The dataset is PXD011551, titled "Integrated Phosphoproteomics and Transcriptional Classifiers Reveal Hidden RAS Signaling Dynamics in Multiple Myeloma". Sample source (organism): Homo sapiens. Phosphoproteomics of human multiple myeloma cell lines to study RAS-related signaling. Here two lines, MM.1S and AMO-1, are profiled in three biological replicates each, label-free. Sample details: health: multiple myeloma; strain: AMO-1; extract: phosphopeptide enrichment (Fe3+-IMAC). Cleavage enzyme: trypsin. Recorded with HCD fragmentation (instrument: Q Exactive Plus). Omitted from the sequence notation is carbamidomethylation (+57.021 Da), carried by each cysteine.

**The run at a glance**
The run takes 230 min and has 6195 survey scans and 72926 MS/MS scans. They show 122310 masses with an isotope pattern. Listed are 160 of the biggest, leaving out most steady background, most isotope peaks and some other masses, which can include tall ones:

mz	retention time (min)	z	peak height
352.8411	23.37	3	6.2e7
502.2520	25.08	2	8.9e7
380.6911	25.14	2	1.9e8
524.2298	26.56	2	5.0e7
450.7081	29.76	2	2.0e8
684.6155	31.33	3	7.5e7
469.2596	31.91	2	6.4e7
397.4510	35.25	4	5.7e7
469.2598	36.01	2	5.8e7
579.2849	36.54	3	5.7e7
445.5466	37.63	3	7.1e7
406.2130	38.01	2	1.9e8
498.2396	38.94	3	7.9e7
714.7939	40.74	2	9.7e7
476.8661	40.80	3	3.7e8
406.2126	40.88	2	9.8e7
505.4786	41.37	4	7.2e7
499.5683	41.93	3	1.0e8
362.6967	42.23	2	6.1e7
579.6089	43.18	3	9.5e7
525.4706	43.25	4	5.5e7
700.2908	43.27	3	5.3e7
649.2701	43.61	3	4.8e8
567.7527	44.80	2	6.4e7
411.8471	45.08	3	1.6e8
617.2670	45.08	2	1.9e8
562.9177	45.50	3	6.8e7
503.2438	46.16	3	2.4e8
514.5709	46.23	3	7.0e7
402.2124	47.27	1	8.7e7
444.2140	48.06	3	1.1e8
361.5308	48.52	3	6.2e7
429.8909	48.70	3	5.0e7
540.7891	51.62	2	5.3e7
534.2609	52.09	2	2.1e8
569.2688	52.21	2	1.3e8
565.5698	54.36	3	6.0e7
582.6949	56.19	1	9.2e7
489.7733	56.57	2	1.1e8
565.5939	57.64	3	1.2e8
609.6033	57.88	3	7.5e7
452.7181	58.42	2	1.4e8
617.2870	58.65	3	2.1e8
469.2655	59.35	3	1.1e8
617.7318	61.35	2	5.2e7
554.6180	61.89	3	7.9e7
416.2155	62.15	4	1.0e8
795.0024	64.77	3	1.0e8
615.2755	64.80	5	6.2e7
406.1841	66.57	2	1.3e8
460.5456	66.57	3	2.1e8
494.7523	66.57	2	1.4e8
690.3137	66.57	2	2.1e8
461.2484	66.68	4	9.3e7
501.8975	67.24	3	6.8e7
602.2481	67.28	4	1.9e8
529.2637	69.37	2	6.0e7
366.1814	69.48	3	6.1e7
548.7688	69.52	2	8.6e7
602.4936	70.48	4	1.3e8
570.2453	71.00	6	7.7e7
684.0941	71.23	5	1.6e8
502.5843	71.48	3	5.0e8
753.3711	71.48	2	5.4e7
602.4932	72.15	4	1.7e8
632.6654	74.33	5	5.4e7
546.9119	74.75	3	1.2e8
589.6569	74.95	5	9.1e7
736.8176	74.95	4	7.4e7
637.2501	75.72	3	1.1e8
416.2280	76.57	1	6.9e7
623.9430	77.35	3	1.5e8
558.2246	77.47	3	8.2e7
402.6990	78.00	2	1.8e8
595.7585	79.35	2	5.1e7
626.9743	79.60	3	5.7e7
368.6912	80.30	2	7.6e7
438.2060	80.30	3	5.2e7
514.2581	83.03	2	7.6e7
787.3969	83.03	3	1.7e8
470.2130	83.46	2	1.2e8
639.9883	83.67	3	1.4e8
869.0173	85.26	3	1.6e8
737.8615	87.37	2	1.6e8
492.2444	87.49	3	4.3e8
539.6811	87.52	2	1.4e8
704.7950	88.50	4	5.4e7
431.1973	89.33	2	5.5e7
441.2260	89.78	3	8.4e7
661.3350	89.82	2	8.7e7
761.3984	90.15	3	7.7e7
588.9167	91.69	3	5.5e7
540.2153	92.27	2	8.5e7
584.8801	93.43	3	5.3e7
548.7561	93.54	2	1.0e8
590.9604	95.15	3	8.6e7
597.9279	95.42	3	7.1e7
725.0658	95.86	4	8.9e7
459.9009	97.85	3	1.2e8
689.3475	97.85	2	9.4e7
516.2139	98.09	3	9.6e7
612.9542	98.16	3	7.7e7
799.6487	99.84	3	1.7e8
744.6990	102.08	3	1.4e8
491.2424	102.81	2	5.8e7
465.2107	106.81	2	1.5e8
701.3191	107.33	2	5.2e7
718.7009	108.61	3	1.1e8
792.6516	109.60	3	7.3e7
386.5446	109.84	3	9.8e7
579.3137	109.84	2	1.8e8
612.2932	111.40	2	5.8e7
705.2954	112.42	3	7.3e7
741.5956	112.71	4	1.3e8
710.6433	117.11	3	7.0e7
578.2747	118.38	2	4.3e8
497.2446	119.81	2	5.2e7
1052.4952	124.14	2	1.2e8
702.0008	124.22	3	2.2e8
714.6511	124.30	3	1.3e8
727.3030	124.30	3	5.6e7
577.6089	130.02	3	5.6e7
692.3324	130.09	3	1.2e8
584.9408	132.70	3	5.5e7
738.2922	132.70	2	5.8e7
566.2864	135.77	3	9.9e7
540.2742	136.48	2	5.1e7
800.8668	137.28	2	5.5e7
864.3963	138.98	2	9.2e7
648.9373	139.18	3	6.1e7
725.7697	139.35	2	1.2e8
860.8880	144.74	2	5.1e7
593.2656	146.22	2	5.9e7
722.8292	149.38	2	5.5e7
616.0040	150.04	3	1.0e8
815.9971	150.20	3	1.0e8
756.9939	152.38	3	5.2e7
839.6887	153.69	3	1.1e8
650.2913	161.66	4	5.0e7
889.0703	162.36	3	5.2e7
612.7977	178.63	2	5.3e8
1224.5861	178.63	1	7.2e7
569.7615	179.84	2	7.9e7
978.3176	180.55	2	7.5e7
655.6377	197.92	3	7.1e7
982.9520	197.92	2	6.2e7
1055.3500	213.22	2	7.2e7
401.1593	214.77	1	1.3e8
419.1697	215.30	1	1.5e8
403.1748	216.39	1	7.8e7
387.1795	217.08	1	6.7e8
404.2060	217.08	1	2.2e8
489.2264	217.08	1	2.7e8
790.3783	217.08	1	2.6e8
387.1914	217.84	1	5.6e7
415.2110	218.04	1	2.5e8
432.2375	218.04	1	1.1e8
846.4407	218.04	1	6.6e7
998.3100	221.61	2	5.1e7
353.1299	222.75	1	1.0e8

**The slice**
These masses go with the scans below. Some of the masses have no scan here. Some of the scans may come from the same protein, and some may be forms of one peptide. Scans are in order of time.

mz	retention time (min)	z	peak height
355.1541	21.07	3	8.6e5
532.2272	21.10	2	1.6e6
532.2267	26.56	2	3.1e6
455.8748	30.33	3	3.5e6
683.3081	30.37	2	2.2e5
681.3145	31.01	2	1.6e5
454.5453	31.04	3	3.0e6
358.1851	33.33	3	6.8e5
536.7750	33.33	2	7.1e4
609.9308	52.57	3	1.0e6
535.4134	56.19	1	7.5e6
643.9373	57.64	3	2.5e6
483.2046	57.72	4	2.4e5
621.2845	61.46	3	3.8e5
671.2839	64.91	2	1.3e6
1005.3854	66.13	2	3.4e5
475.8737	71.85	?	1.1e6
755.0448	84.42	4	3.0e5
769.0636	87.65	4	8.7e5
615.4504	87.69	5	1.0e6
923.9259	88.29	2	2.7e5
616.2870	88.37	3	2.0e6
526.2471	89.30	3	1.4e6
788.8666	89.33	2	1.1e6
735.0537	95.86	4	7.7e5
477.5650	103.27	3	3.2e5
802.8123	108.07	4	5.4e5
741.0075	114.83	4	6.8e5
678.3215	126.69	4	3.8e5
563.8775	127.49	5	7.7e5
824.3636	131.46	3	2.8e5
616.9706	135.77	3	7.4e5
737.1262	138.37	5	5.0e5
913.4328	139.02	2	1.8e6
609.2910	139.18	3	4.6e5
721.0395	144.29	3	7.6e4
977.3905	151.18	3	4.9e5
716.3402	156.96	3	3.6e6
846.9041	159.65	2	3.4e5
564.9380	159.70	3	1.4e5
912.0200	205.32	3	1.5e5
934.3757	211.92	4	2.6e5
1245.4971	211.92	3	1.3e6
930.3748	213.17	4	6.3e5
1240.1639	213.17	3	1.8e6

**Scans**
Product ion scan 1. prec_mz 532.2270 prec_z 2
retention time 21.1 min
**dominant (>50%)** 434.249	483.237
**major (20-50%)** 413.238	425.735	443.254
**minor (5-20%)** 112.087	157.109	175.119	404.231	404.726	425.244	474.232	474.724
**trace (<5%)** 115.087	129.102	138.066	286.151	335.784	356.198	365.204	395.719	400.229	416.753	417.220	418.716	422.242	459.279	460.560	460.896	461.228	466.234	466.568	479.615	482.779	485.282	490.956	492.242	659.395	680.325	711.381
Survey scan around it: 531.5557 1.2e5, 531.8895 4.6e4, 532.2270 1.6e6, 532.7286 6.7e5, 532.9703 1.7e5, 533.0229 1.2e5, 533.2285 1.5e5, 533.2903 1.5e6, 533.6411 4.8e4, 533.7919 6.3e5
Peak identities: {"175.119": "y1", "286.151": "b2", "157.109": "y1-18", "680.325": "y5-98", "483.237": "p-98^2+", "112.087": "Imm-R-17"}
Potential peptides:
#1 RERS[Phospho]LS[Phospho]R	good
Source protein: Serine/arginine-rich splicing factor 3 (SRSF3, P84103)

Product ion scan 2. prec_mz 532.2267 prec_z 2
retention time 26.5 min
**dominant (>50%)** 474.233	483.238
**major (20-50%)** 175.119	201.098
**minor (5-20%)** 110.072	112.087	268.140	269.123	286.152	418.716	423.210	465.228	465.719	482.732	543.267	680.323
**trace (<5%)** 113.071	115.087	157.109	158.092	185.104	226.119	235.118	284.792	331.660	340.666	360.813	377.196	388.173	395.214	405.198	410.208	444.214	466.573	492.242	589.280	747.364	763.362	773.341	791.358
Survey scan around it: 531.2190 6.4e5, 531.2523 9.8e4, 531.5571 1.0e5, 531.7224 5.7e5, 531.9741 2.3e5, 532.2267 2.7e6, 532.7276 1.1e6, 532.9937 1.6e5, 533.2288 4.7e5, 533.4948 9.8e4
Peak identities: {"175.119": "y1", "286.152": "b2", "157.109": "y1-18", "158.092": "y1-17", "680.323": "y5-98", "340.666": "y5-98^2+", "268.140": "b2-18", "269.123": "b2-17", "791.358": "b6-98", "483.238": "p-98^2+", "112.087": "Imm-R-17"}
Potential peptides:
#1 RERS[Phospho]LS[Phospho]R	good
Source protein: Serine/arginine-rich splicing factor 3 (SRSF3, P84103)

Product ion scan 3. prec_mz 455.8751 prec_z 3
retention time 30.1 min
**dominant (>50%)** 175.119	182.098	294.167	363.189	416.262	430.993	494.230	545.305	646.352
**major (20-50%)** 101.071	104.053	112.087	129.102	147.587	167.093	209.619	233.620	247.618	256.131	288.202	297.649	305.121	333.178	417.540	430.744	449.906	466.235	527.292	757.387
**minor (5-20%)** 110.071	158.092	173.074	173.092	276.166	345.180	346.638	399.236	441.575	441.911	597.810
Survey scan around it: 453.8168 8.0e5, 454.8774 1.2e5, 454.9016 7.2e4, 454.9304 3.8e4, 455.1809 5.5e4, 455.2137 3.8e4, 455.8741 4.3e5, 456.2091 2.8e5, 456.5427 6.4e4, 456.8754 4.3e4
Peak identities: {"175.119": "y1", "288.202": "y2", "416.262": "y3", "545.305": "y4", "646.352": "y5", "294.167": "b2", "147.587": "b2^2+", "158.092": "y1-17", "399.236": "y3-17", "527.292": "y4-18", "757.387": "y6-17", "363.189": "b3-98", "182.098": "b3-98^2+", "494.230": "b4-98", "247.618": "b4-98^2+", "101.071": "Imm-Q", "104.053": "Imm-M", "110.071": "Imm-H", "112.087": "Imm-R-17"}
Potential peptides:
#1 RHS[Phospho]MQTEQIR	firm
Source protein: Ankyrin repeat domain-containing protein 34A (ANKRD34A, Q69YU3)

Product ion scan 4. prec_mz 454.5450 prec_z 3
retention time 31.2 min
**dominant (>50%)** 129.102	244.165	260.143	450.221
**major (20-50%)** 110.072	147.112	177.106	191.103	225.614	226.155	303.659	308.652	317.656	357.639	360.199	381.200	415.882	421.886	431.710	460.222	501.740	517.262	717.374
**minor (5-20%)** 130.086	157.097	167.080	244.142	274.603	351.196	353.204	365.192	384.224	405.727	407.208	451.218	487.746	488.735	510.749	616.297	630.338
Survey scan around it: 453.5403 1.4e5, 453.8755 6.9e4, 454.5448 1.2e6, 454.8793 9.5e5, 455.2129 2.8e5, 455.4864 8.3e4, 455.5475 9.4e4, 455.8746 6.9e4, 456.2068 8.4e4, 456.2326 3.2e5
Peak identities: {"147.112": "y1", "244.165": "y2", "517.262": "y5", "630.338": "y6", "717.374": "y7", "244.142": "b2", "381.200": "b3", "191.103": "b3^2+", "274.603": "b4^2+", "129.102": "y1-18", "130.086": "y1-17", "226.155": "y2-18", "384.224": "y4-18", "450.221": "b4-98", "225.614": "b4-98^2+", "317.656": "b6-98^2+", "357.639": "b6-18^2+", "431.710": "b8-98^2+", "460.222": "b9-98^2+", "510.749": "b10-98^2+", "353.204": "a3", "421.886": "p-98^3+", "110.072": "Imm-H"}
Potential peptides:
#1 RSHS[Phospho]PSIDGTPK	firm
Source protein: Poly(A) polymerase gamma (PAPOLG, Q9BWT3)

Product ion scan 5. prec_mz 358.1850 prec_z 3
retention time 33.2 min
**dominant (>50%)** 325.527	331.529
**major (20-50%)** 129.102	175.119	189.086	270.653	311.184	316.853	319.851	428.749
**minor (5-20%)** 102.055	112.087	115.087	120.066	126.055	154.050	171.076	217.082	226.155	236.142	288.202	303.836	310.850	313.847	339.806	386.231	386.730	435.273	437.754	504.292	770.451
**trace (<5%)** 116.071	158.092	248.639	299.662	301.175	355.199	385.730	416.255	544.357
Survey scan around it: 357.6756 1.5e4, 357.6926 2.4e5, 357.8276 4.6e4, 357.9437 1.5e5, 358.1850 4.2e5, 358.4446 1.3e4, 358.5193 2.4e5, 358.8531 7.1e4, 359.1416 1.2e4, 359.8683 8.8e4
Peak identities: {"175.119": "y1", "288.202": "y2", "435.273": "y3", "158.092": "b3^2+", "236.142": "b4^2+", "504.292": "y4-98", "270.653": "b5-98^2+", "325.527": "p-98^3+", "112.087": "Imm-R-17"}
Potential peptides:
#1 TGRRS[Phospho]FLR	good
#2 T[Phospho]GRRSFLR	speculative
Source protein: Solute carrier family 2, facilitated glucose transporter member 6 (SLC2A6, Q9UGQ3)

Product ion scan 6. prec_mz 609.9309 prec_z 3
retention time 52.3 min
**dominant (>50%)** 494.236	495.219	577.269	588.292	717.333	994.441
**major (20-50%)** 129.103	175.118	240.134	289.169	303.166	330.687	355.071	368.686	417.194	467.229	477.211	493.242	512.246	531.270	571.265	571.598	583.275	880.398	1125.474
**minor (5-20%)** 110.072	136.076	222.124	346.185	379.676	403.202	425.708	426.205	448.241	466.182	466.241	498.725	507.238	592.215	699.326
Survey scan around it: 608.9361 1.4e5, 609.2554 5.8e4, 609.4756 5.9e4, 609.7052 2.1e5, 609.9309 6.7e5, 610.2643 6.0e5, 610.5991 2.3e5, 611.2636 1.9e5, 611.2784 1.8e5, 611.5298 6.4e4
Peak identities: {"175.118": "y1", "531.270": "y5", "588.292": "y6", "717.333": "y7", "880.398": "y8", "994.441": "y9", "1125.474": "y10", "417.194": "y4-17", "571.265": "y6-17", "699.326": "y7-18", "303.166": "b6-98^2+", "368.686": "b7-98^2+", "425.708": "b8-98^2+", "466.182": "b8-17^2+", "507.238": "b9-98^2+", "577.269": "p-98^3+", "110.072": "Imm-H", "136.076": "Imm-Y"}
Potential peptides:
#1 RGS[Phospho]KGHMNYEGPGMAR	good
Source protein: Serine/threonine-protein kinase WNK1 (WNK1, Q9H4A3)

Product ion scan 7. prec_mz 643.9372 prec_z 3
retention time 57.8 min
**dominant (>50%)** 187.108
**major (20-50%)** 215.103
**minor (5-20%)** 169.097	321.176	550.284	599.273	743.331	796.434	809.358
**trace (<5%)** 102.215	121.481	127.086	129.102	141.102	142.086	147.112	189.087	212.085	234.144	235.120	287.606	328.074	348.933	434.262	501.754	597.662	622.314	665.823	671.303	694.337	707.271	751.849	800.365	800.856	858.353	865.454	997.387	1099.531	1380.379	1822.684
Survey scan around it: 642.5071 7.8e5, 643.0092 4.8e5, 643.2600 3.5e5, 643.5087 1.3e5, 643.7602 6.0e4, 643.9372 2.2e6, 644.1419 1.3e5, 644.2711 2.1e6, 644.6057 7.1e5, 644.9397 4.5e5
Peak identities: {"147.112": "y1", "234.144": "y2", "321.176": "y3", "434.262": "y4", "796.434": "y7", "599.273": "y10^2+", "671.303": "y12^2+", "743.331": "y14^2+", "858.353": "y16^2+", "215.103": "b2", "129.102": "y1-18", "865.454": "y8-98", "501.754": "y9-98^2+", "550.284": "y10-98^2+", "622.314": "y12-98^2+", "665.823": "y13-98^2+", "694.337": "y14-98^2+", "751.849": "y15-98^2+", "809.358": "y16-98^2+", "187.108": "a2", "235.120": "internal PH"}
Potential peptides:
#1 DVDDGSGSPHS[Phospho]PHQLSSK	firm
Source protein: Serine/threonine-protein kinase WNK1 (WNK1, Q9H4A3)

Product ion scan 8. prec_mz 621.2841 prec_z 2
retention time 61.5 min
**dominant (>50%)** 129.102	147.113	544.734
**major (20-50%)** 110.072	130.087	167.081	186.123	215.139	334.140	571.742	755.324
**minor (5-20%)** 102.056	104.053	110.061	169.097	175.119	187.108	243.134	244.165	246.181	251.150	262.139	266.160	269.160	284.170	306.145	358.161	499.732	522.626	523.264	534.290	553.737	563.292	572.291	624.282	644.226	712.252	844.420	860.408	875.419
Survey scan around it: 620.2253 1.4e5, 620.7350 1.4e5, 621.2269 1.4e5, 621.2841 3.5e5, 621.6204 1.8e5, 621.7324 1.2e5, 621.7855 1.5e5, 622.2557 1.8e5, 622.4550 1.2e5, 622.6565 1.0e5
Peak identities: {"147.113": "y1", "284.170": "y2", "875.419": "y7", "186.123": "b2", "129.102": "y1-18", "130.087": "y1-17", "266.160": "y2-18", "169.097": "b2-17", "269.160": "b3-98", "860.408": "b8-98", "572.291": "p-98^2+", "110.072": "Imm-H"}
Potential peptides:
#1 KGT[Phospho]FTDDLHK	good
Source protein: Serine/threonine-protein kinase WNK1 (WNK1, Q9H4A3) (or a close relative)

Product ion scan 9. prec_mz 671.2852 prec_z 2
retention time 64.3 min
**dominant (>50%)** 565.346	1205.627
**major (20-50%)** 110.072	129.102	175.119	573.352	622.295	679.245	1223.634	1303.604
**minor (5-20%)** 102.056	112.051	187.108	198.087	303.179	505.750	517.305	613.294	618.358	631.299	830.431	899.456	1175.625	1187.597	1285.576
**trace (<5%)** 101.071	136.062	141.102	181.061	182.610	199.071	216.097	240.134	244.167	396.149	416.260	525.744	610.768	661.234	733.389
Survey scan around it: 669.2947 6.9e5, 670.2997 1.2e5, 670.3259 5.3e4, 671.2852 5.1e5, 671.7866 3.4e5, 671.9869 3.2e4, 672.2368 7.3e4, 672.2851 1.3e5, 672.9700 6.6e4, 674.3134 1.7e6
Peak identities: {"175.119": "y1", "303.179": "y2", "416.260": "y3", "517.305": "y4", "618.358": "y5", "733.389": "y6", "830.431": "y7", "899.456": "y8-98", "199.071": "b2-18", "102.056": "a1", "622.295": "p-98^2+", "101.071": "Imm-Q"}
Potential peptides:
#1 ESQS[Phospho]PDTTIQR	good
#2 ES[Phospho]QSPDTTIQR	speculative
Source protein: Transportin-1 (TNPO1, Q92973)

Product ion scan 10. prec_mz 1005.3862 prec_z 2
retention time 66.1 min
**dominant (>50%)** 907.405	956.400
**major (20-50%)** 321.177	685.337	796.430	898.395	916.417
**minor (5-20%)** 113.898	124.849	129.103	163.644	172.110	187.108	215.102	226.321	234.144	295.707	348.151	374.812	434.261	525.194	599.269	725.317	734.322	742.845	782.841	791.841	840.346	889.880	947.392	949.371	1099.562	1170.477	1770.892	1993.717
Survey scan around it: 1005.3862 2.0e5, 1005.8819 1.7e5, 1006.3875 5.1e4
Relative to scan 7, the neutral mass is about 79.97 Da heavier. Shared peaks include that scan's b2, y2, y3, y4, y7 and y10^2+.
Peak identities: {"234.144": "y2", "321.177": "y3", "434.261": "y4", "796.430": "y7", "599.269": "y10^2+", "215.102": "b2", "129.103": "y1-18", "1099.562": "y10-98", "734.322": "y14-98^2+", "791.841": "y15-98^2+", "949.371": "b10-98", "187.108": "a2", "956.400": "p-98^2+"}
Potential peptides:
#1 DVDDGSGS[Phospho]PHS[Phospho]PHQLSSK	fair
#2 DVDDGS[Phospho]GSPHS[Phospho]PHQLSSK	speculative
Source protein: Serine/threonine-protein kinase WNK1 (WNK1, Q9H4A3)

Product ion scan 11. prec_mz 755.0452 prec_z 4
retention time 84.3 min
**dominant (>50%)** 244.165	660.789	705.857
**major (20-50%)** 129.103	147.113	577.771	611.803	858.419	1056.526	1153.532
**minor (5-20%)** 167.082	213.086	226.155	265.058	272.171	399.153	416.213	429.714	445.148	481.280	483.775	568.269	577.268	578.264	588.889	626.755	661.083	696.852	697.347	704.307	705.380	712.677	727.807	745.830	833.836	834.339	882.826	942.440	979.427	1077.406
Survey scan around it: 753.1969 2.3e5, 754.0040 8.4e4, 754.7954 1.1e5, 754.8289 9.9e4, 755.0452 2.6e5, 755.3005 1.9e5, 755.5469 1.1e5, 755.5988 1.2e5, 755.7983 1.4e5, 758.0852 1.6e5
Peak identities: {"147.113": "y1", "704.307": "y6", "882.826": "y16^2+", "588.889": "y16^3+", "129.103": "b2^2+", "626.755": "b11^2+", "727.807": "y14-98^2+", "833.836": "y16-98^2+", "942.440": "b9-98", "577.771": "b11-98^2+", "399.153": "internal DPDA", "834.339": "y16-98^2+ isotope"}
Potential peptides:
#1 KKGLNGCDS[Phospho]PDPDADDSVGHS[Phospho]PESEDK with an M+1 precursor	fair
#2 KKGLNGCDS[Phospho]PDPDADDS[Phospho]VGHSPESEDK with an M+1 precursor	speculative
Source protein: Myocyte-specific enhancer factor 2C (MEF2C, Q06413)

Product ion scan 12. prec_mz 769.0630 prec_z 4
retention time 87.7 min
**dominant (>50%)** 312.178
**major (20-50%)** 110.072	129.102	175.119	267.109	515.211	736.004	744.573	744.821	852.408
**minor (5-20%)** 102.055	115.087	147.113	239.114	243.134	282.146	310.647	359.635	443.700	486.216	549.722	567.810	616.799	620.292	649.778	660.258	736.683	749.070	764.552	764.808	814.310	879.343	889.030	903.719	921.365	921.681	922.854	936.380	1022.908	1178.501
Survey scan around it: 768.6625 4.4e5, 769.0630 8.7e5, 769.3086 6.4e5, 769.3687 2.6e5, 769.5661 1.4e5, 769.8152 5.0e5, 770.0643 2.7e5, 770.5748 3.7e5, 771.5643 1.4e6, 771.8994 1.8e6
Peak identities: {"175.119": "y1", "312.178": "y2", "486.216": "y8^2+", "879.343": "y15^2+", "922.854": "y16^2+", "1022.908": "y18^2+", "1178.501": "y21^2+", "936.380": "y25^3+", "267.109": "b2", "359.635": "b6^2+", "515.211": "b9^2+", "921.365": "b25^3+", "660.258": "y11-17^2+", "620.292": "b6-98", "310.647": "b6-98^2+", "549.722": "b10-18^2+", "649.778": "b12-18^2+", "239.114": "a2", "744.573": "p-98^4+", "764.552": "p-18^4+", "764.808": "p-17^4+", "102.055": "Imm-E", "110.072": "Imm-H", "744.821": "p-98^4+ isotope"}
Potential peptides:
#1 HEAGRS[Phospho]PVDSLSSCSSSYDGSDREDHR	good
Source protein: Myocyte-specific enhancer factor 2C (MEF2C, Q06413)

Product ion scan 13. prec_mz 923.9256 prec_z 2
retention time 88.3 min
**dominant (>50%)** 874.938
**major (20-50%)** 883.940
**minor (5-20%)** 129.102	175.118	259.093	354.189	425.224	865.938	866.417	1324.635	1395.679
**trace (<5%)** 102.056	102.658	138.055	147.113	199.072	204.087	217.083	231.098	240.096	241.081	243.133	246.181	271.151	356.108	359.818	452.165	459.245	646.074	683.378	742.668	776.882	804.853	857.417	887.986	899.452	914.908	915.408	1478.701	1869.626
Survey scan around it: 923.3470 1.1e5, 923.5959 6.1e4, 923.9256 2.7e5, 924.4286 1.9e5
Peak identities: {"175.118": "y1", "683.378": "y7", "899.452": "y9", "1324.635": "y13", "1395.679": "y14", "271.151": "b2", "452.165": "b3", "1478.701": "y15-98", "354.189": "b3-98", "425.224": "b4-98", "874.938": "p-98^2+", "914.908": "p-18^2+", "915.408": "p-17^2+", "199.072": "internal ES-18", "217.083": "internal ES", "102.056": "Imm-E"}
Potential peptides:
#1 RNT[Phospho]APEAQESGPPSGLR	good
Source protein: Ankyrin repeat domain-containing protein 34A (ANKRD34A, Q69YU3)

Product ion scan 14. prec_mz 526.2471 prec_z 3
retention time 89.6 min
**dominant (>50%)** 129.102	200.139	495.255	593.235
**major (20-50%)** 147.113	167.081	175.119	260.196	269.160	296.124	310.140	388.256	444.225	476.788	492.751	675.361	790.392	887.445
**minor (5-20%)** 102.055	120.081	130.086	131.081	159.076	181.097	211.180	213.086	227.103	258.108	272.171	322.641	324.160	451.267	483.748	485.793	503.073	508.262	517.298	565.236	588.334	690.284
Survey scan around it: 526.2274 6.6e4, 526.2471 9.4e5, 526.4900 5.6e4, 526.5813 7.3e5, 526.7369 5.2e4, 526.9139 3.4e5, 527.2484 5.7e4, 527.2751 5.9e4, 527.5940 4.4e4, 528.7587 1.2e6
Peak identities: {"147.113": "y1", "260.196": "y2", "388.256": "y4", "517.298": "y5", "588.334": "y6", "675.361": "y7", "790.392": "y8", "887.445": "y9", "444.225": "y9^2+", "492.751": "y10^2+", "200.139": "b2", "593.235": "b5", "690.284": "b6", "129.102": "y1-18", "130.086": "y1-17", "483.748": "y10-18^2+", "269.160": "b3-98", "495.255": "b5-98", "565.236": "a5", "131.081": "internal SA-28", "159.076": "internal SA", "213.086": "internal PD", "227.103": "internal PE", "258.108": "internal AEG", "310.140": "internal PPD", "102.055": "Imm-E"}
Potential peptides:
#1 KAS[Phospho]PEPPDSAEGALK	firm
Source protein: Probable E3 ubiquitin-protein ligase IRF2BPL (IRF2BPL, Q9H1B7)

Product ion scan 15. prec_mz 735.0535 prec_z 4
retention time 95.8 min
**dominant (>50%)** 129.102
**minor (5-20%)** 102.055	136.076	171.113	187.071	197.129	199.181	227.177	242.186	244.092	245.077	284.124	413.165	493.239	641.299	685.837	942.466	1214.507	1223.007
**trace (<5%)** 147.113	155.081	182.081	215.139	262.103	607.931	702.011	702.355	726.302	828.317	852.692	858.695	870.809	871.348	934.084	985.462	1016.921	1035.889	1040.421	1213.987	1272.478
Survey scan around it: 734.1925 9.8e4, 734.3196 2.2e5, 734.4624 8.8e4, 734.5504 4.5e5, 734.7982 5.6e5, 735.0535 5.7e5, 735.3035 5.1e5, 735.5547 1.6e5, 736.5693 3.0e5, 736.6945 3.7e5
Peak identities: -
Potential peptides: unassigned

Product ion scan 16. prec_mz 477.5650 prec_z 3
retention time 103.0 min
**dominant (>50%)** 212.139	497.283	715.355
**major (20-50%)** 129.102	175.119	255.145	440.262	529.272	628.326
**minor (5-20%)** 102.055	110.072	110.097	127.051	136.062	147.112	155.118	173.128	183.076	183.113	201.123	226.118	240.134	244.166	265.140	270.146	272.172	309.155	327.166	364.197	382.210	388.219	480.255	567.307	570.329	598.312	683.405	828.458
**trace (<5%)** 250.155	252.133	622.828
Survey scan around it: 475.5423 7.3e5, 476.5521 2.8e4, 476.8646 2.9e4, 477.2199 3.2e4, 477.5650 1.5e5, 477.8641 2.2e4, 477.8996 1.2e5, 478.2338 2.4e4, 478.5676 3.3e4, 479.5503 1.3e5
Peak identities: {"175.119": "y1", "529.272": "y4", "265.140": "y4^2+", "828.458": "y7", "567.307": "y10-98^2+", "183.076": "b2-17", "102.055": "Imm-E", "110.072": "Imm-H"}
Potential peptides:
#1 AQS[Phospho]VHSLVPQER	fair
#2 AQSVHS[Phospho]LVPQER	speculative
Source protein: Mitogen-activated protein kinase-binding protein 1 (MAPKBP1, O60336)

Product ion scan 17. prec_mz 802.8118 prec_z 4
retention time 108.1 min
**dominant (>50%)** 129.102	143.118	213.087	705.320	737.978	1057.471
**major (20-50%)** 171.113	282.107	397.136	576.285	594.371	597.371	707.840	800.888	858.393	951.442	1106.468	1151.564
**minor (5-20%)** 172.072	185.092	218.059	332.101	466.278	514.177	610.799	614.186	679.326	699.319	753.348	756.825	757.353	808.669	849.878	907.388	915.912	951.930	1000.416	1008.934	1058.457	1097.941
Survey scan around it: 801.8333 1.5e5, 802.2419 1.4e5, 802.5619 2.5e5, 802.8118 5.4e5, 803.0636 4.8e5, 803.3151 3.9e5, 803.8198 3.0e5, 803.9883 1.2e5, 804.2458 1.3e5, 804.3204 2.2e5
Peak identities: {"466.278": "y3", "594.371": "y4", "1151.564": "y9", "576.285": "y9^2+", "756.825": "y12^2+", "849.878": "y14^2+", "907.388": "y15^2+", "1000.416": "y17^2+", "1106.468": "y19^2+", "737.978": "y19^3+", "808.669": "y21^3+", "171.113": "b2", "129.102": "y1-18", "610.799": "y10-98^2+", "679.326": "y11-98^2+", "707.840": "y12-98^2+", "800.888": "y14-98^2+", "858.393": "y15-98^2+", "915.912": "y16-98^2+", "951.442": "y17-98^2+", "1008.934": "y18-98^2+", "1057.471": "y19-98^2+", "1097.941": "y19-17^2+", "143.118": "a2", "172.072": "internal NG", "185.092": "internal PD-28", "213.087": "internal PD", "218.059": "internal GC", "332.101": "internal NGC", "514.177": "internal PDADD"}
Potential peptides:
#1 GLNGCDS[Phospho]PDPDADDSVGHS[Phospho]PESEDKYRK with an M+1 precursor	fair
#2 GLN[Deamidated]GCDS[Phospho]PDPDADDSVGHS[Phospho]PESEDKYRK	speculative
Source protein: Myocyte-specific enhancer factor 2C (MEF2C, Q06413)

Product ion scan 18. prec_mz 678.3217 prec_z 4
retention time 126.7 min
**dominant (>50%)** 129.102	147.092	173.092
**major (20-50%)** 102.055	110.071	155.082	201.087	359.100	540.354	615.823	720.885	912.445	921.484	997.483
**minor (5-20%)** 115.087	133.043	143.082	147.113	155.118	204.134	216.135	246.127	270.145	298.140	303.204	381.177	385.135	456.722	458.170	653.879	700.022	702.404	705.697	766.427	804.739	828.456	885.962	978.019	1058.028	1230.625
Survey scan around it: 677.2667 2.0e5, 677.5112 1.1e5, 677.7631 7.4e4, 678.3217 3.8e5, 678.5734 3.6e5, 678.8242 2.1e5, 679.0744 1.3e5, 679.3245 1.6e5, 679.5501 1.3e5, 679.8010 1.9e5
Peak identities: {"147.113": "y1", "204.134": "y2", "303.204": "y3", "1230.625": "y11", "615.823": "y11^2+", "720.885": "y13^2+", "828.456": "y15^2+", "885.962": "y16^2+", "921.484": "y17^2+", "978.019": "y18^2+", "1058.028": "y19^2+", "705.697": "y19^3+", "201.087": "b2", "129.102": "y1-18", "385.135": "b4-98", "173.092": "a2", "102.055": "Imm-E", "110.071": "Imm-H", "133.043": "Imm-C(cam)"}
Potential peptides:
#1 AEDS[Phospho]ICLADSKPLPHQNVTNHVGK	firm
Source protein: Wings apart-like protein homolog (WAPL, Q7Z5K2)

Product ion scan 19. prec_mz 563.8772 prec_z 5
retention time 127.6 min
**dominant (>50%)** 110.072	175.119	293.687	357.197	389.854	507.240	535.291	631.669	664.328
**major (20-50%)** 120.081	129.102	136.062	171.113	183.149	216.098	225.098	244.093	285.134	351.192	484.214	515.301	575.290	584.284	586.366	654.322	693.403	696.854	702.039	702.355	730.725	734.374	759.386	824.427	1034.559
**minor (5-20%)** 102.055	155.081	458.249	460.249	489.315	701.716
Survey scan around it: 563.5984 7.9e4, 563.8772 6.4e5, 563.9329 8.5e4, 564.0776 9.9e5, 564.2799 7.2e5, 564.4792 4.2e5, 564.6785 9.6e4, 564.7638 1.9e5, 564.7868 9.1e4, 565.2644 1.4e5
Peak identities: {"175.119": "y1", "489.315": "y4", "586.366": "y5", "293.687": "y5^2+", "584.284": "y9^2+", "389.854": "y9^3+", "664.328": "y17^3+", "734.374": "y19^3+", "244.093": "b2", "535.291": "y9-98^2+", "216.098": "a2", "171.113": "internal IG", "225.098": "internal HS", "285.134": "internal FH", "102.055": "Imm-E", "110.072": "Imm-H", "120.081": "Imm-F"}
Potential peptides:
#1 NEFHSPIGLTRPSPDERES[Phospho]PSVKR	good
#2 NEFHS[Phospho]PIGLTRPSPDERESPSVKR	speculative
Source protein: Myocyte-specific enhancer factor 2C (MEF2C, Q06413)

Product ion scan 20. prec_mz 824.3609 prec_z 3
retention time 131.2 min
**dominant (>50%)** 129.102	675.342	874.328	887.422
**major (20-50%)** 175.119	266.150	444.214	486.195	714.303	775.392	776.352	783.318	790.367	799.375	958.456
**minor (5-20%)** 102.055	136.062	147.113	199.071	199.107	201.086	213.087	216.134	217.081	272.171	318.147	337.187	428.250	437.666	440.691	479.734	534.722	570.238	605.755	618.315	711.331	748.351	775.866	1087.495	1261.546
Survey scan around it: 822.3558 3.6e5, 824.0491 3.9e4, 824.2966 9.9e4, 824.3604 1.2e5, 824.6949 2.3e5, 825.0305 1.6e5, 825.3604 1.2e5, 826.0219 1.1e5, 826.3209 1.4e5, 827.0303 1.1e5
Peak identities: {"175.119": "y1", "618.315": "y6", "675.342": "y7", "790.367": "y8", "887.422": "y9", "444.214": "y9^2+", "958.456": "y10", "479.734": "y10^2+", "1087.495": "y11", "799.375": "y17^2+", "714.303": "b6", "874.328": "b7", "437.666": "b7^2+", "486.195": "b8^2+", "534.722": "b9^2+", "570.238": "b10^2+", "605.755": "b11^2+", "776.352": "b7-98", "199.071": "internal SE-18", "201.086": "internal EA", "213.087": "internal PD", "217.081": "internal SE", "266.150": "internal PPA", "337.187": "internal PPAA", "102.055": "Imm-E"}
Potential peptides:
#1 RAS[Phospho]TAFCPPAASSEAPDGPSSTAR	tentative
#2 RAST[Phospho]AFCPPAASSEAPDGPSSTAR	speculative
Source protein: Membrane-associated phosphatidylinositol transfer protein 1 (PITPNM1, O00562)

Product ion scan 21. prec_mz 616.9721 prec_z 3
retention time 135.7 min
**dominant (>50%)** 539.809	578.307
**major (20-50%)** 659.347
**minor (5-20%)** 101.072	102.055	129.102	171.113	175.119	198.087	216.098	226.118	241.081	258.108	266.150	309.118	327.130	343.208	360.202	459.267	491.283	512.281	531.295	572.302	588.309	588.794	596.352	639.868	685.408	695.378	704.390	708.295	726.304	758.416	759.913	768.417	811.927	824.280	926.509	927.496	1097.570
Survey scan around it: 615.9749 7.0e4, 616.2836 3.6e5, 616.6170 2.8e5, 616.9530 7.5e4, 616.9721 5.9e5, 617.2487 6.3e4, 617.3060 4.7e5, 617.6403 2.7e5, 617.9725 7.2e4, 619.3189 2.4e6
Peak identities: {"175.119": "y1", "685.408": "y6", "343.208": "y6^2+", "588.794": "y11^2+", "216.098": "b2", "491.283": "y10-98^2+", "539.809": "y11-98^2+", "596.352": "y12-98^2+", "639.868": "y13-98^2+", "704.390": "y14-98^2+", "768.417": "y15-98^2+", "811.927": "y16-98^2+", "198.087": "b2-18", "327.130": "b3-17", "101.072": "a1", "171.113": "internal AV", "226.118": "internal PGA", "258.108": "internal QE", "102.055": "Imm-E"}
Potential peptides:
#1 QSQESLPGAVS[Phospho]PLSGRR	firm
Source protein: Ankyrin repeat domain-containing protein 34A (ANKRD34A, Q69YU3)

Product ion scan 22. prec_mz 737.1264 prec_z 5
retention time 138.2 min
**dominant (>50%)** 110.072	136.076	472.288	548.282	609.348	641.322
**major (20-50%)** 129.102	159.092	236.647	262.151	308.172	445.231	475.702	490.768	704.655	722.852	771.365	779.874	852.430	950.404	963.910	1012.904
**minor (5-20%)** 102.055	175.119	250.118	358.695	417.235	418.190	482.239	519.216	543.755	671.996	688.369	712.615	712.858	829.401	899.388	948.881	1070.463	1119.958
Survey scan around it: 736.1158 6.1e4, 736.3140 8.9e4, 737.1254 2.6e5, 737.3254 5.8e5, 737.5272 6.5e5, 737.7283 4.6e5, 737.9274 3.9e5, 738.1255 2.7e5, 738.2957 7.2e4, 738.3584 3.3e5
Peak identities: {"175.119": "y1", "262.151": "y2", "472.288": "y4", "236.647": "y4^2+", "609.348": "y5", "852.430": "y7", "490.768": "y8^2+", "548.282": "y9^2+", "641.322": "y10^2+", "722.852": "y11^2+", "482.239": "y11^3+", "779.874": "y12^2+", "829.401": "y13^2+", "308.172": "b3", "445.231": "b4", "418.190": "b8^2+", "950.404": "b9", "475.702": "b9^2+", "519.216": "b10^2+", "1012.904": "b18^2+", "771.365": "y12-17^2+", "899.388": "b17-98^2+", "963.910": "b18-98^2+", "1070.463": "b20-98^2+", "417.235": "a4", "102.055": "Imm-E", "110.072": "Imm-H", "136.076": "Imm-Y", "159.092": "Imm-W"}
Potential peptides:
#1 IGHHSTSDDSSAYRS[Phospho]VDEVNYWDKQDHPISR	tentative
#2 IGHHSTSDDSS[Phospho]AYRSVDEVNYWDKQDHPISR	speculative
#3 IGHHSTSDDS[Phospho]SAYRSVDEVNYWDKQDHPISR	speculative
Source protein: 2-oxoisovalerate dehydrogenase subunit alpha, mitochondrial (BCKDHA, P12694)

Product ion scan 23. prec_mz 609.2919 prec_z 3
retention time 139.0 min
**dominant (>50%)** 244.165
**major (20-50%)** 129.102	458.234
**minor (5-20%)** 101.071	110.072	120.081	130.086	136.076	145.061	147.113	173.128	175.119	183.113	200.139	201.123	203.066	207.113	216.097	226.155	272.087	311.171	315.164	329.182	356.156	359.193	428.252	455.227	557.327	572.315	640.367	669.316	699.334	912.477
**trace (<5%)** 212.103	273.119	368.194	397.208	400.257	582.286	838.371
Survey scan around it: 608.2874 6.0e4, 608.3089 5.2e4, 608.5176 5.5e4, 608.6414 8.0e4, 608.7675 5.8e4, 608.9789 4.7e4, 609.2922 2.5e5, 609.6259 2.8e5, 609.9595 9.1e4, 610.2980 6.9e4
Peak identities: {"147.113": "y1", "244.165": "y2", "359.193": "y3", "557.327": "y5", "201.123": "b2", "329.182": "b3", "428.252": "b4", "129.102": "y1-18", "130.086": "y1-17", "226.155": "y2-18", "640.367": "y6-98", "912.477": "y9-98", "183.113": "b2-18", "311.171": "b3-18", "699.334": "b7-18", "173.128": "a2", "400.257": "a4", "145.061": "internal SG", "203.066": "internal SD", "216.097": "internal SQ", "273.119": "internal SGQ", "315.164": "internal SQV", "101.071": "Imm-Q"}
Potential peptides:
#1 LSQVSDSVSGQT[Phospho]VVDPK	tentative
#2 LSQVSDSVS[Phospho]GQTVVDPK	speculative
#3 LSQVSDS[Phospho]VSGQTVVDPK	speculative
Source protein: Pre-mRNA-processing factor 6 (PRPF6, O94906)

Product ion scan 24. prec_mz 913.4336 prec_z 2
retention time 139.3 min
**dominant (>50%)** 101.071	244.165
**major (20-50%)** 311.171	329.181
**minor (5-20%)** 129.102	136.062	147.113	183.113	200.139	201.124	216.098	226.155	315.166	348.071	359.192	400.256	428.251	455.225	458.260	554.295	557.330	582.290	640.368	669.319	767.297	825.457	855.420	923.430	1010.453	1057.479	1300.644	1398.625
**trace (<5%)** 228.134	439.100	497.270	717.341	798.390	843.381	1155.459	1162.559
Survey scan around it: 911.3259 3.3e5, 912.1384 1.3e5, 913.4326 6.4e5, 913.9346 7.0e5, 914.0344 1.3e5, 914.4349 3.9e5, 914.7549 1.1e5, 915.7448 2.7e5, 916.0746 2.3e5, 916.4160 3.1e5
Peak identities: {"147.113": "y1", "244.165": "y2", "359.192": "y3", "458.260": "y4", "557.330": "y5", "923.430": "y8", "1010.453": "y9", "1398.625": "y13", "201.124": "b2", "329.181": "b3", "428.251": "b4", "717.341": "b7", "129.102": "y1-18", "226.155": "y2-18", "640.368": "y6-98", "1300.644": "y13-98", "183.113": "b2-18", "311.171": "b3-18", "497.270": "b5-18", "400.256": "a4", "200.139": "internal QV-28", "216.098": "internal SQ", "228.134": "internal QV", "315.166": "internal SQV", "101.071": "Imm-Q"}
Potential peptides:
#1 LSQVSDSVSGQT[Phospho]VVDPK	firm
Source protein: Pre-mRNA-processing factor 6 (PRPF6, O94906)

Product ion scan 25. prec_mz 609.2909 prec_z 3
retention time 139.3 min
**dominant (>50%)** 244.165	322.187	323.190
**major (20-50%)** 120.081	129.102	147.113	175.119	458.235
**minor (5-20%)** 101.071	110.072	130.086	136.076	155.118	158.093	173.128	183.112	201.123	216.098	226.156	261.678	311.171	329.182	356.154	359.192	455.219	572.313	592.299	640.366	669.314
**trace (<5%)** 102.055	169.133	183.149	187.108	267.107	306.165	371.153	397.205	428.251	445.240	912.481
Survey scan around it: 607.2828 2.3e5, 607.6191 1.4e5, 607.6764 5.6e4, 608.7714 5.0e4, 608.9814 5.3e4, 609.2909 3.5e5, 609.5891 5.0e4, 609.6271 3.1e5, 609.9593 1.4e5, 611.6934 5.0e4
The same neutral mass as scan 24, in a different charge state and at about the same time. The peaks in common include scan 24's b2, b3, b4, y1, y2 and y3.
Peak identities: {"147.113": "y1", "244.165": "y2", "359.192": "y3", "201.123": "b2", "329.182": "b3", "428.251": "b4", "129.102": "y1-18", "130.086": "y1-17", "226.156": "y2-18", "640.366": "y6-98", "912.481": "y9-98", "183.112": "b2-18", "311.171": "b3-18", "173.128": "a2", "101.071": "Imm-Q"}
Potential peptides:
#1 LSQVSDSVSGQT[Phospho]VVDPK	fair
#2 LSQVSDSVS[Phospho]GQTVVDPK	speculative
Source protein: Pre-mRNA-processing factor 6 (PRPF6, O94906)

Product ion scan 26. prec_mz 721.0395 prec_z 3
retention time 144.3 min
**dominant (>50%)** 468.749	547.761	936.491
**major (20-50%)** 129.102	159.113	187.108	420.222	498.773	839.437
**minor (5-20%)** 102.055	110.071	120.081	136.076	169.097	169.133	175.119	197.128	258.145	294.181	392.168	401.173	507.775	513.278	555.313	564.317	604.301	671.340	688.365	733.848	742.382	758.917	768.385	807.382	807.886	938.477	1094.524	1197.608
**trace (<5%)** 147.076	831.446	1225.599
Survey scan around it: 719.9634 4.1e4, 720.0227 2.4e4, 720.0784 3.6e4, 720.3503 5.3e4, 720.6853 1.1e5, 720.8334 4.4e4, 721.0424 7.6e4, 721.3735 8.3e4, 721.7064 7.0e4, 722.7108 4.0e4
Peak identities: {"175.119": "y1", "671.340": "y7", "742.382": "y8", "839.437": "y9", "420.222": "y9^2+", "936.491": "y10", "468.749": "y10^2+", "401.173": "b6^2+", "1225.599": "b10", "392.168": "b6-18^2+", "1094.524": "b9-18", "507.775": "b9-98^2+", "547.761": "b9-18^2+", "564.317": "b10-98^2+", "604.301": "b10-18^2+", "1197.608": "a10", "169.097": "internal PA", "136.076": "Imm-Y"}
Potential peptides:
#1 RRYSAS[Phospho]PLTLPPAGSAPSPR	fair
#2 RRYS[Phospho]ASPLTLPPAGSAPSPR	speculative
Source protein: Ankyrin repeat domain-containing protein 34A (ANKRD34A, Q69YU3)

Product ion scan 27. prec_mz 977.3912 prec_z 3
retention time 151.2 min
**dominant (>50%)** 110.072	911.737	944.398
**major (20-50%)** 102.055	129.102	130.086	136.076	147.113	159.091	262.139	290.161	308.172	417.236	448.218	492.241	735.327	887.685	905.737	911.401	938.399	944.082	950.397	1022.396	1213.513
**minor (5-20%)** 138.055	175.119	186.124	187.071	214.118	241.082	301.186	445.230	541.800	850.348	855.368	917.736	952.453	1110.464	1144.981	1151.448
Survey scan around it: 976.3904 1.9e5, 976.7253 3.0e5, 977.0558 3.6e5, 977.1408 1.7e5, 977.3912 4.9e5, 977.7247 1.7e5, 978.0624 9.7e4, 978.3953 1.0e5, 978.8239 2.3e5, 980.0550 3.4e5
Peak identities: {"147.113": "y1", "262.139": "y2", "448.218": "y3", "308.172": "b3", "445.230": "b4", "950.397": "b9", "129.102": "y1-18", "130.086": "y1-17", "290.161": "b3-18", "417.236": "a4", "102.055": "Imm-E", "110.072": "Imm-H", "136.076": "Imm-Y", "159.091": "Imm-W"}
Potential peptides:
#1 IGHHSTSDDS[Phospho]SAYRS[Phospho]VDEVNYWDK with an M+2 precursor	speculative
#2 IGHHSTSDDSS[Phospho]AYRS[Phospho]VDEVNYWDK with an M+2 precursor	speculative
#3 IGHHSTSDDS[Phospho]S[Phospho]AYRSVDEVNYWDK with an M+2 precursor	speculative
#4 IGHHSTSDDSSAY[Phospho]RS[Phospho]VDEVNYWDK with an M+2 precursor	speculative
Source protein: 2-oxoisovalerate dehydrogenase subunit alpha, mitochondrial (BCKDHA, P12694), if the peptide is right

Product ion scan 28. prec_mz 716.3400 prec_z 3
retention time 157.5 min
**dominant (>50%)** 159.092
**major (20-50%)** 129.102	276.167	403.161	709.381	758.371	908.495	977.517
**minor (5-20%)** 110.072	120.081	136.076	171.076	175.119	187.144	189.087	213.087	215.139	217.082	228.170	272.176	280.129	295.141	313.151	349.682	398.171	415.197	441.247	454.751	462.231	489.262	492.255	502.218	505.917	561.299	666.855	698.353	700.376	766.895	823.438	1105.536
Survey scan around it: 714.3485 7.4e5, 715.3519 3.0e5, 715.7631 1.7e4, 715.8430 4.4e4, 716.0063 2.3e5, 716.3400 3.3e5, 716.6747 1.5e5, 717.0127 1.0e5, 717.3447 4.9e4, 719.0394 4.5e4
Peak identities: -
Potential peptides: no peptide assigned

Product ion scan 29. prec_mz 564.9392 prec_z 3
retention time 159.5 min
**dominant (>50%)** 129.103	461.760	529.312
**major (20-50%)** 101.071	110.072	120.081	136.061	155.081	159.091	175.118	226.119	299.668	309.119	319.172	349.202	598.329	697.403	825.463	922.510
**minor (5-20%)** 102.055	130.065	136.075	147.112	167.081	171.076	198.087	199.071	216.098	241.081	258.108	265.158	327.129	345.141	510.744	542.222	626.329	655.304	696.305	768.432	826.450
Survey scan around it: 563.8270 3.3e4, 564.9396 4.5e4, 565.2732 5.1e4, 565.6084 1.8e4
Relative to scan 21, the neutral mass is about 156.10 Da lighter. The peaks in common include that scan's b2 and y1. Moved by the same mass, divided by the ion's charge: that scan's y6 to 529.312 (y5 here), y6^2+ to 265.158 (y5^2+ here), y11^2+ to 510.744 (y10^2+ here).
Peak identities: {"175.118": "y1", "319.172": "y3", "529.312": "y5", "265.158": "y5^2+", "696.305": "y6", "510.744": "y10^2+", "216.098": "b2", "598.329": "y6-98", "299.668": "y6-98^2+", "697.403": "y7-98", "349.202": "y7-98^2+", "768.432": "y8-98", "825.463": "y9-98", "922.510": "y10-98", "461.760": "y10-98^2+", "198.087": "b2-18", "199.071": "b2-17", "327.129": "b3-17", "542.222": "b5-18", "655.304": "b6-18", "101.071": "a1", "155.081": "internal PG", "226.119": "internal PGA", "258.108": "internal QE", "345.141": "internal SQE", "102.055": "Imm-E"}
Potential peptides:
#1 QSQESLPGAVS[Phospho]PLSGR	firm
Source protein: Ankyrin repeat domain-containing protein 34A (ANKRD34A, Q69YU3)

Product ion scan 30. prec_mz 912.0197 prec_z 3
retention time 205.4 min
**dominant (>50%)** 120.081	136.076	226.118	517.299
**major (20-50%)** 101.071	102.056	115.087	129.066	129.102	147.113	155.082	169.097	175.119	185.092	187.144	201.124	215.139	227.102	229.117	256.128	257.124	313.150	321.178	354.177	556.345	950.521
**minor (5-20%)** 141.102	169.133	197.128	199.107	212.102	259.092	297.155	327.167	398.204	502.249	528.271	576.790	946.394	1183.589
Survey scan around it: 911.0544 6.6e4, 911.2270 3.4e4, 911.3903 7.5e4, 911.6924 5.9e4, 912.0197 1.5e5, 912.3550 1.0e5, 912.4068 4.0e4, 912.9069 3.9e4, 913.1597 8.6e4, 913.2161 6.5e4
Peak identities: {"147.113": "y1", "321.178": "y3", "517.299": "y5", "229.117": "b2", "129.102": "y1-18", "201.124": "a2", "102.056": "Imm-E", "120.081": "Imm-F"}
Potential peptides:
#1 VEEESTGDPFGFDS[Phospho]DDES[Phospho]LPVSSK with an M+1 precursor	tentative
Source protein: Wings apart-like protein homolog (WAPL, Q7Z5K2), if the peptide is right

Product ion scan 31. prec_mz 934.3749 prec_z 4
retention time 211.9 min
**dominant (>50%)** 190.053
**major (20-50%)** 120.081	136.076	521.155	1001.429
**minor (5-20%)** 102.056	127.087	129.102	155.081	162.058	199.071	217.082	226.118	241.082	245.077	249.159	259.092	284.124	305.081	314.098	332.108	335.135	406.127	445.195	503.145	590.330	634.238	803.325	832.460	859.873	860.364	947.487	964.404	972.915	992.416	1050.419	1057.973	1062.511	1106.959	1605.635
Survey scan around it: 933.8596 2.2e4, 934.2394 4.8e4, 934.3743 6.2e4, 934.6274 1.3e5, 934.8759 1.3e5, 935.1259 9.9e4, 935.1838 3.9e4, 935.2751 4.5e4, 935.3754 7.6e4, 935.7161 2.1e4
Peak identities: {"590.330": "y5", "832.460": "y7", "947.487": "y8", "1062.511": "y9", "1050.419": "y18^2+", "1106.959": "y19^2+", "190.053": "b1", "305.081": "b2", "406.127": "b3", "521.155": "b4", "634.238": "b5", "129.102": "y1-18", "1605.635": "y14-98", "803.325": "y14-98^2+", "859.873": "y15-98^2+", "972.915": "y17-98^2+", "1001.429": "y18-98^2+", "1057.973": "y19-98^2+", "241.082": "b2-64", "503.145": "b4-18", "162.058": "a1", "127.087": "internal GP-28", "155.081": "internal GP", "199.071": "internal DT-18", "217.082": "internal DT", "245.077": "internal DE", "284.124": "internal GPE", "314.098": "internal DTD-18", "332.108": "internal DTD", "335.135": "internal GNY", "445.195": "internal DTDL", "102.056": "Imm-E", "120.081": "Imm-F", "136.076": "Imm-Y"}
Potential peptides:
#1 [Acetyl]-M[Oxidation]DTDLYDEFGNYIGPELDS[Phospho]DEDDDELGRETK	good
Source protein: 116 kDa U5 small nuclear ribonucleoprotein component (EFTUD2, Q15029)

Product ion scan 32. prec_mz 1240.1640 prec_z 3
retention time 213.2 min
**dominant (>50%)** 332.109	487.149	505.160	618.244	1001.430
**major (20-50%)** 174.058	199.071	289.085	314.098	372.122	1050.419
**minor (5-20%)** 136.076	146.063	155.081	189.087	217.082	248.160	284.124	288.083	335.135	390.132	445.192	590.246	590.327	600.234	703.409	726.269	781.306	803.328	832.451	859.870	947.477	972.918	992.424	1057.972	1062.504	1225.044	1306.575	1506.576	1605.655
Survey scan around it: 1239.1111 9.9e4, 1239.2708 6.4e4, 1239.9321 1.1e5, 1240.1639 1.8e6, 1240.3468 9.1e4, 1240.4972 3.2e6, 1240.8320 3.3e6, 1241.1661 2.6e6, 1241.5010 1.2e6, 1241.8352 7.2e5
Compared with scan 31, this peptide measures about 16.00 Da lighter. Recurring here: that scan's y5, y7, y8, y9 and y18^2+. Moved by the same mass: that scan's b1 to 174.058, b2 to 289.085, b3 to 390.132, b4 to 505.160, b5 to 618.244.
Peak identities: {"248.160": "y2", "590.327": "y5", "703.409": "y6", "832.451": "y7", "947.477": "y8", "1062.504": "y9", "1306.575": "y11", "1050.419": "y18^2+", "174.058": "b1", "289.085": "b2", "390.132": "b3", "505.160": "b4", "618.244": "b5", "781.306": "b6", "1506.576": "b12", "1605.655": "y14-98", "803.328": "y14-98^2+", "859.870": "y15-98^2+", "972.918": "y17-98^2+", "1001.430": "y18-98^2+", "1057.972": "y19-98^2+", "1225.044": "y22-98^2+", "372.122": "b3-18", "487.149": "b4-18", "600.234": "b5-18", "146.063": "a1", "590.246": "a5", "155.081": "internal GP", "189.087": "internal DT-28", "199.071": "internal DT-18", "217.082": "internal DT", "284.124": "internal GPE", "314.098": "internal DTD-18", "332.109": "internal DTD", "335.135": "internal GNY", "445.192": "internal DTDL", "136.076": "Imm-Y"}
Potential peptides:
#1 [Acetyl]-MDTDLYDEFGNYIGPELDS[Phospho]DEDDDELGRETK	firm
Source protein: 116 kDa U5 small nuclear ribonucleoprotein component (EFTUD2, Q15029)

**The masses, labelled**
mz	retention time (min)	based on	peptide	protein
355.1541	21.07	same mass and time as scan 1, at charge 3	RERS[Phospho]LS[Phospho]R	SRSF3
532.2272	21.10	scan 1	RERS[Phospho]LS[Phospho]R	SRSF3
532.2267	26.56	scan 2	RERS[Phospho]LS[Phospho]R	SRSF3
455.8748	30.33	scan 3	RHS[Phospho]MQTEQIR	ANKRD34A
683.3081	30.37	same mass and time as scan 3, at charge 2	RHS[Phospho]MQTEQIR	ANKRD34A
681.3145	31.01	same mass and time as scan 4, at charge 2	RSHS[Phospho]PSIDGTPK	PAPOLG
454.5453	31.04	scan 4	RSHS[Phospho]PSIDGTPK	PAPOLG
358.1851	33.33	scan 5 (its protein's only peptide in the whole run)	TGRRS[Phospho]FLR (site uncertain)	SLC2A6 (rests on one peptide)
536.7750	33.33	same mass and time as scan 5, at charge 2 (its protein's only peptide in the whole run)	TGRRS[Phospho]FLR (site uncertain)	SLC2A6 (rests on one peptide)
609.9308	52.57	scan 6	RGS[Phospho]KGHMNYEGPGMAR	WNK1
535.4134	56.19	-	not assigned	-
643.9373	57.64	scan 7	DVDDGSGSPHS[Phospho]PHQLSSK	WNK1
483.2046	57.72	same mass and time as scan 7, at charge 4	DVDDGSGSPHS[Phospho]PHQLSSK	WNK1
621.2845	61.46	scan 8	KGT[Phospho]FTDDLHK	WNK1 (or a close relative)
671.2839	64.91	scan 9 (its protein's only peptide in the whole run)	ESQS[Phospho]PDTTIQR (site uncertain)	TNPO1 (rests on one peptide)
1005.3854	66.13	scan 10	DVDDGSGS[Phospho]PHS[Phospho]PHQLSSK (site uncertain)	WNK1
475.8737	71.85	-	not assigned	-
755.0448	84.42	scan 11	KKGLNGCDS[Phospho]PDPDADDSVGHS[Phospho]PESEDK with an M+1 precursor (site uncertain)	MEF2C
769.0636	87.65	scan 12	HEAGRS[Phospho]PVDSLSSCSSSYDGSDREDHR	MEF2C
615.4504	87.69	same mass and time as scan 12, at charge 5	HEAGRS[Phospho]PVDSLSSCSSSYDGSDREDHR	MEF2C
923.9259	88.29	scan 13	RNT[Phospho]APEAQESGPPSGLR	ANKRD34A
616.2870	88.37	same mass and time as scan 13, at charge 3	RNT[Phospho]APEAQESGPPSGLR	ANKRD34A
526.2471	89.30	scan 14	KAS[Phospho]PEPPDSAEGALK	IRF2BPL
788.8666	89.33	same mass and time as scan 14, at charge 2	KAS[Phospho]PEPPDSAEGALK	IRF2BPL
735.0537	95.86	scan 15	not assigned	-
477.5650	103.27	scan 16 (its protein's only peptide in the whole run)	AQS[Phospho]VHSLVPQER (site uncertain)	MAPKBP1 (rests on one peptide)
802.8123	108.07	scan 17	GLNGCDS[Phospho]PDPDADDSVGHS[Phospho]PESEDKYRK with an M+1 precursor (uncertain)	MEF2C
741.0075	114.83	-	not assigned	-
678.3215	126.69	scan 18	AEDS[Phospho]ICLADSKPLPHQNVTNHVGK	WAPL
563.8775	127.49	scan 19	NEFHSPIGLTRPSPDERES[Phospho]PSVKR (site uncertain)	MEF2C
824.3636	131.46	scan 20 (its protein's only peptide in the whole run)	RAS[Phospho]TAFCPPAASSEAPDGPSSTAR (site uncertain)	PITPNM1 (rests on one peptide)
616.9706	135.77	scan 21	QSQESLPGAVS[Phospho]PLSGRR	ANKRD34A
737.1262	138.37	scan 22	IGHHSTSDDSSAYRS[Phospho]VDEVNYWDKQDHPISR (site uncertain)	BCKDHA
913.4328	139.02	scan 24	LSQVSDSVSGQT[Phospho]VVDPK	PRPF6
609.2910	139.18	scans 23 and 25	LSQVSDSVSGQT[Phospho]VVDPK (site uncertain)	PRPF6
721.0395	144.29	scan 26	RRYSAS[Phospho]PLTLPPAGSAPSPR (site uncertain)	ANKRD34A
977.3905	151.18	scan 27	IGHHSTSDDS[Phospho]SAYRS[Phospho]VDEVNYWDK with an M+2 precursor (only a guess)	BCKDHA, if the peptide is right
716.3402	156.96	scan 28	not assigned	-
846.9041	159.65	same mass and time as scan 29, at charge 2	QSQESLPGAVS[Phospho]PLSGR	ANKRD34A
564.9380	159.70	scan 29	QSQESLPGAVS[Phospho]PLSGR	ANKRD34A
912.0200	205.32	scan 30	VEEESTGDPFGFDS[Phospho]DDES[Phospho]LPVSSK with an M+1 precursor (only a guess)	WAPL, if the peptide is right
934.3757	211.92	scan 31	[Acetyl]-M[Oxidation]DTDLYDEFGNYIGPELDS[Phospho]DEDDDELGRETK	EFTUD2
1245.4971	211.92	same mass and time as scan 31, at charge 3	[Acetyl]-M[Oxidation]DTDLYDEFGNYIGPELDS[Phospho]DEDDDELGRETK	EFTUD2
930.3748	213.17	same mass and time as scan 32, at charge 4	[Acetyl]-MDTDLYDEFGNYIGPELDS[Phospho]DEDDDELGRETK	EFTUD2
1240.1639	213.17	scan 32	[Acetyl]-MDTDLYDEFGNYIGPELDS[Phospho]DEDDDELGRETK	EFTUD2

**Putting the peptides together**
- Scans 3, 13, 21, 26 and 29: 5 peptides of Ankyrin repeat domain-containing protein 34A (ANKRD34A, Q69YU3). These scans cover residues 314-330, 362-398 and 471-480 of its 496 residues.
- Scans 6, 7, 8 and 10: 3 peptides of Serine/threonine-protein kinase WNK1 (WNK1, Q9H4A3). These scans cover residues 2022-2039, 2243-2252 and 2268-2283 of its 2382 residues. 1 of the peptides could also come from a close relative.
- Scans 11, 12, 17 and 19: 4 peptides of Myocyte-specific enhancer factor 2C (MEF2C, Q06413). These scans cover residues 90-119 and 414-464 of its 473 residues.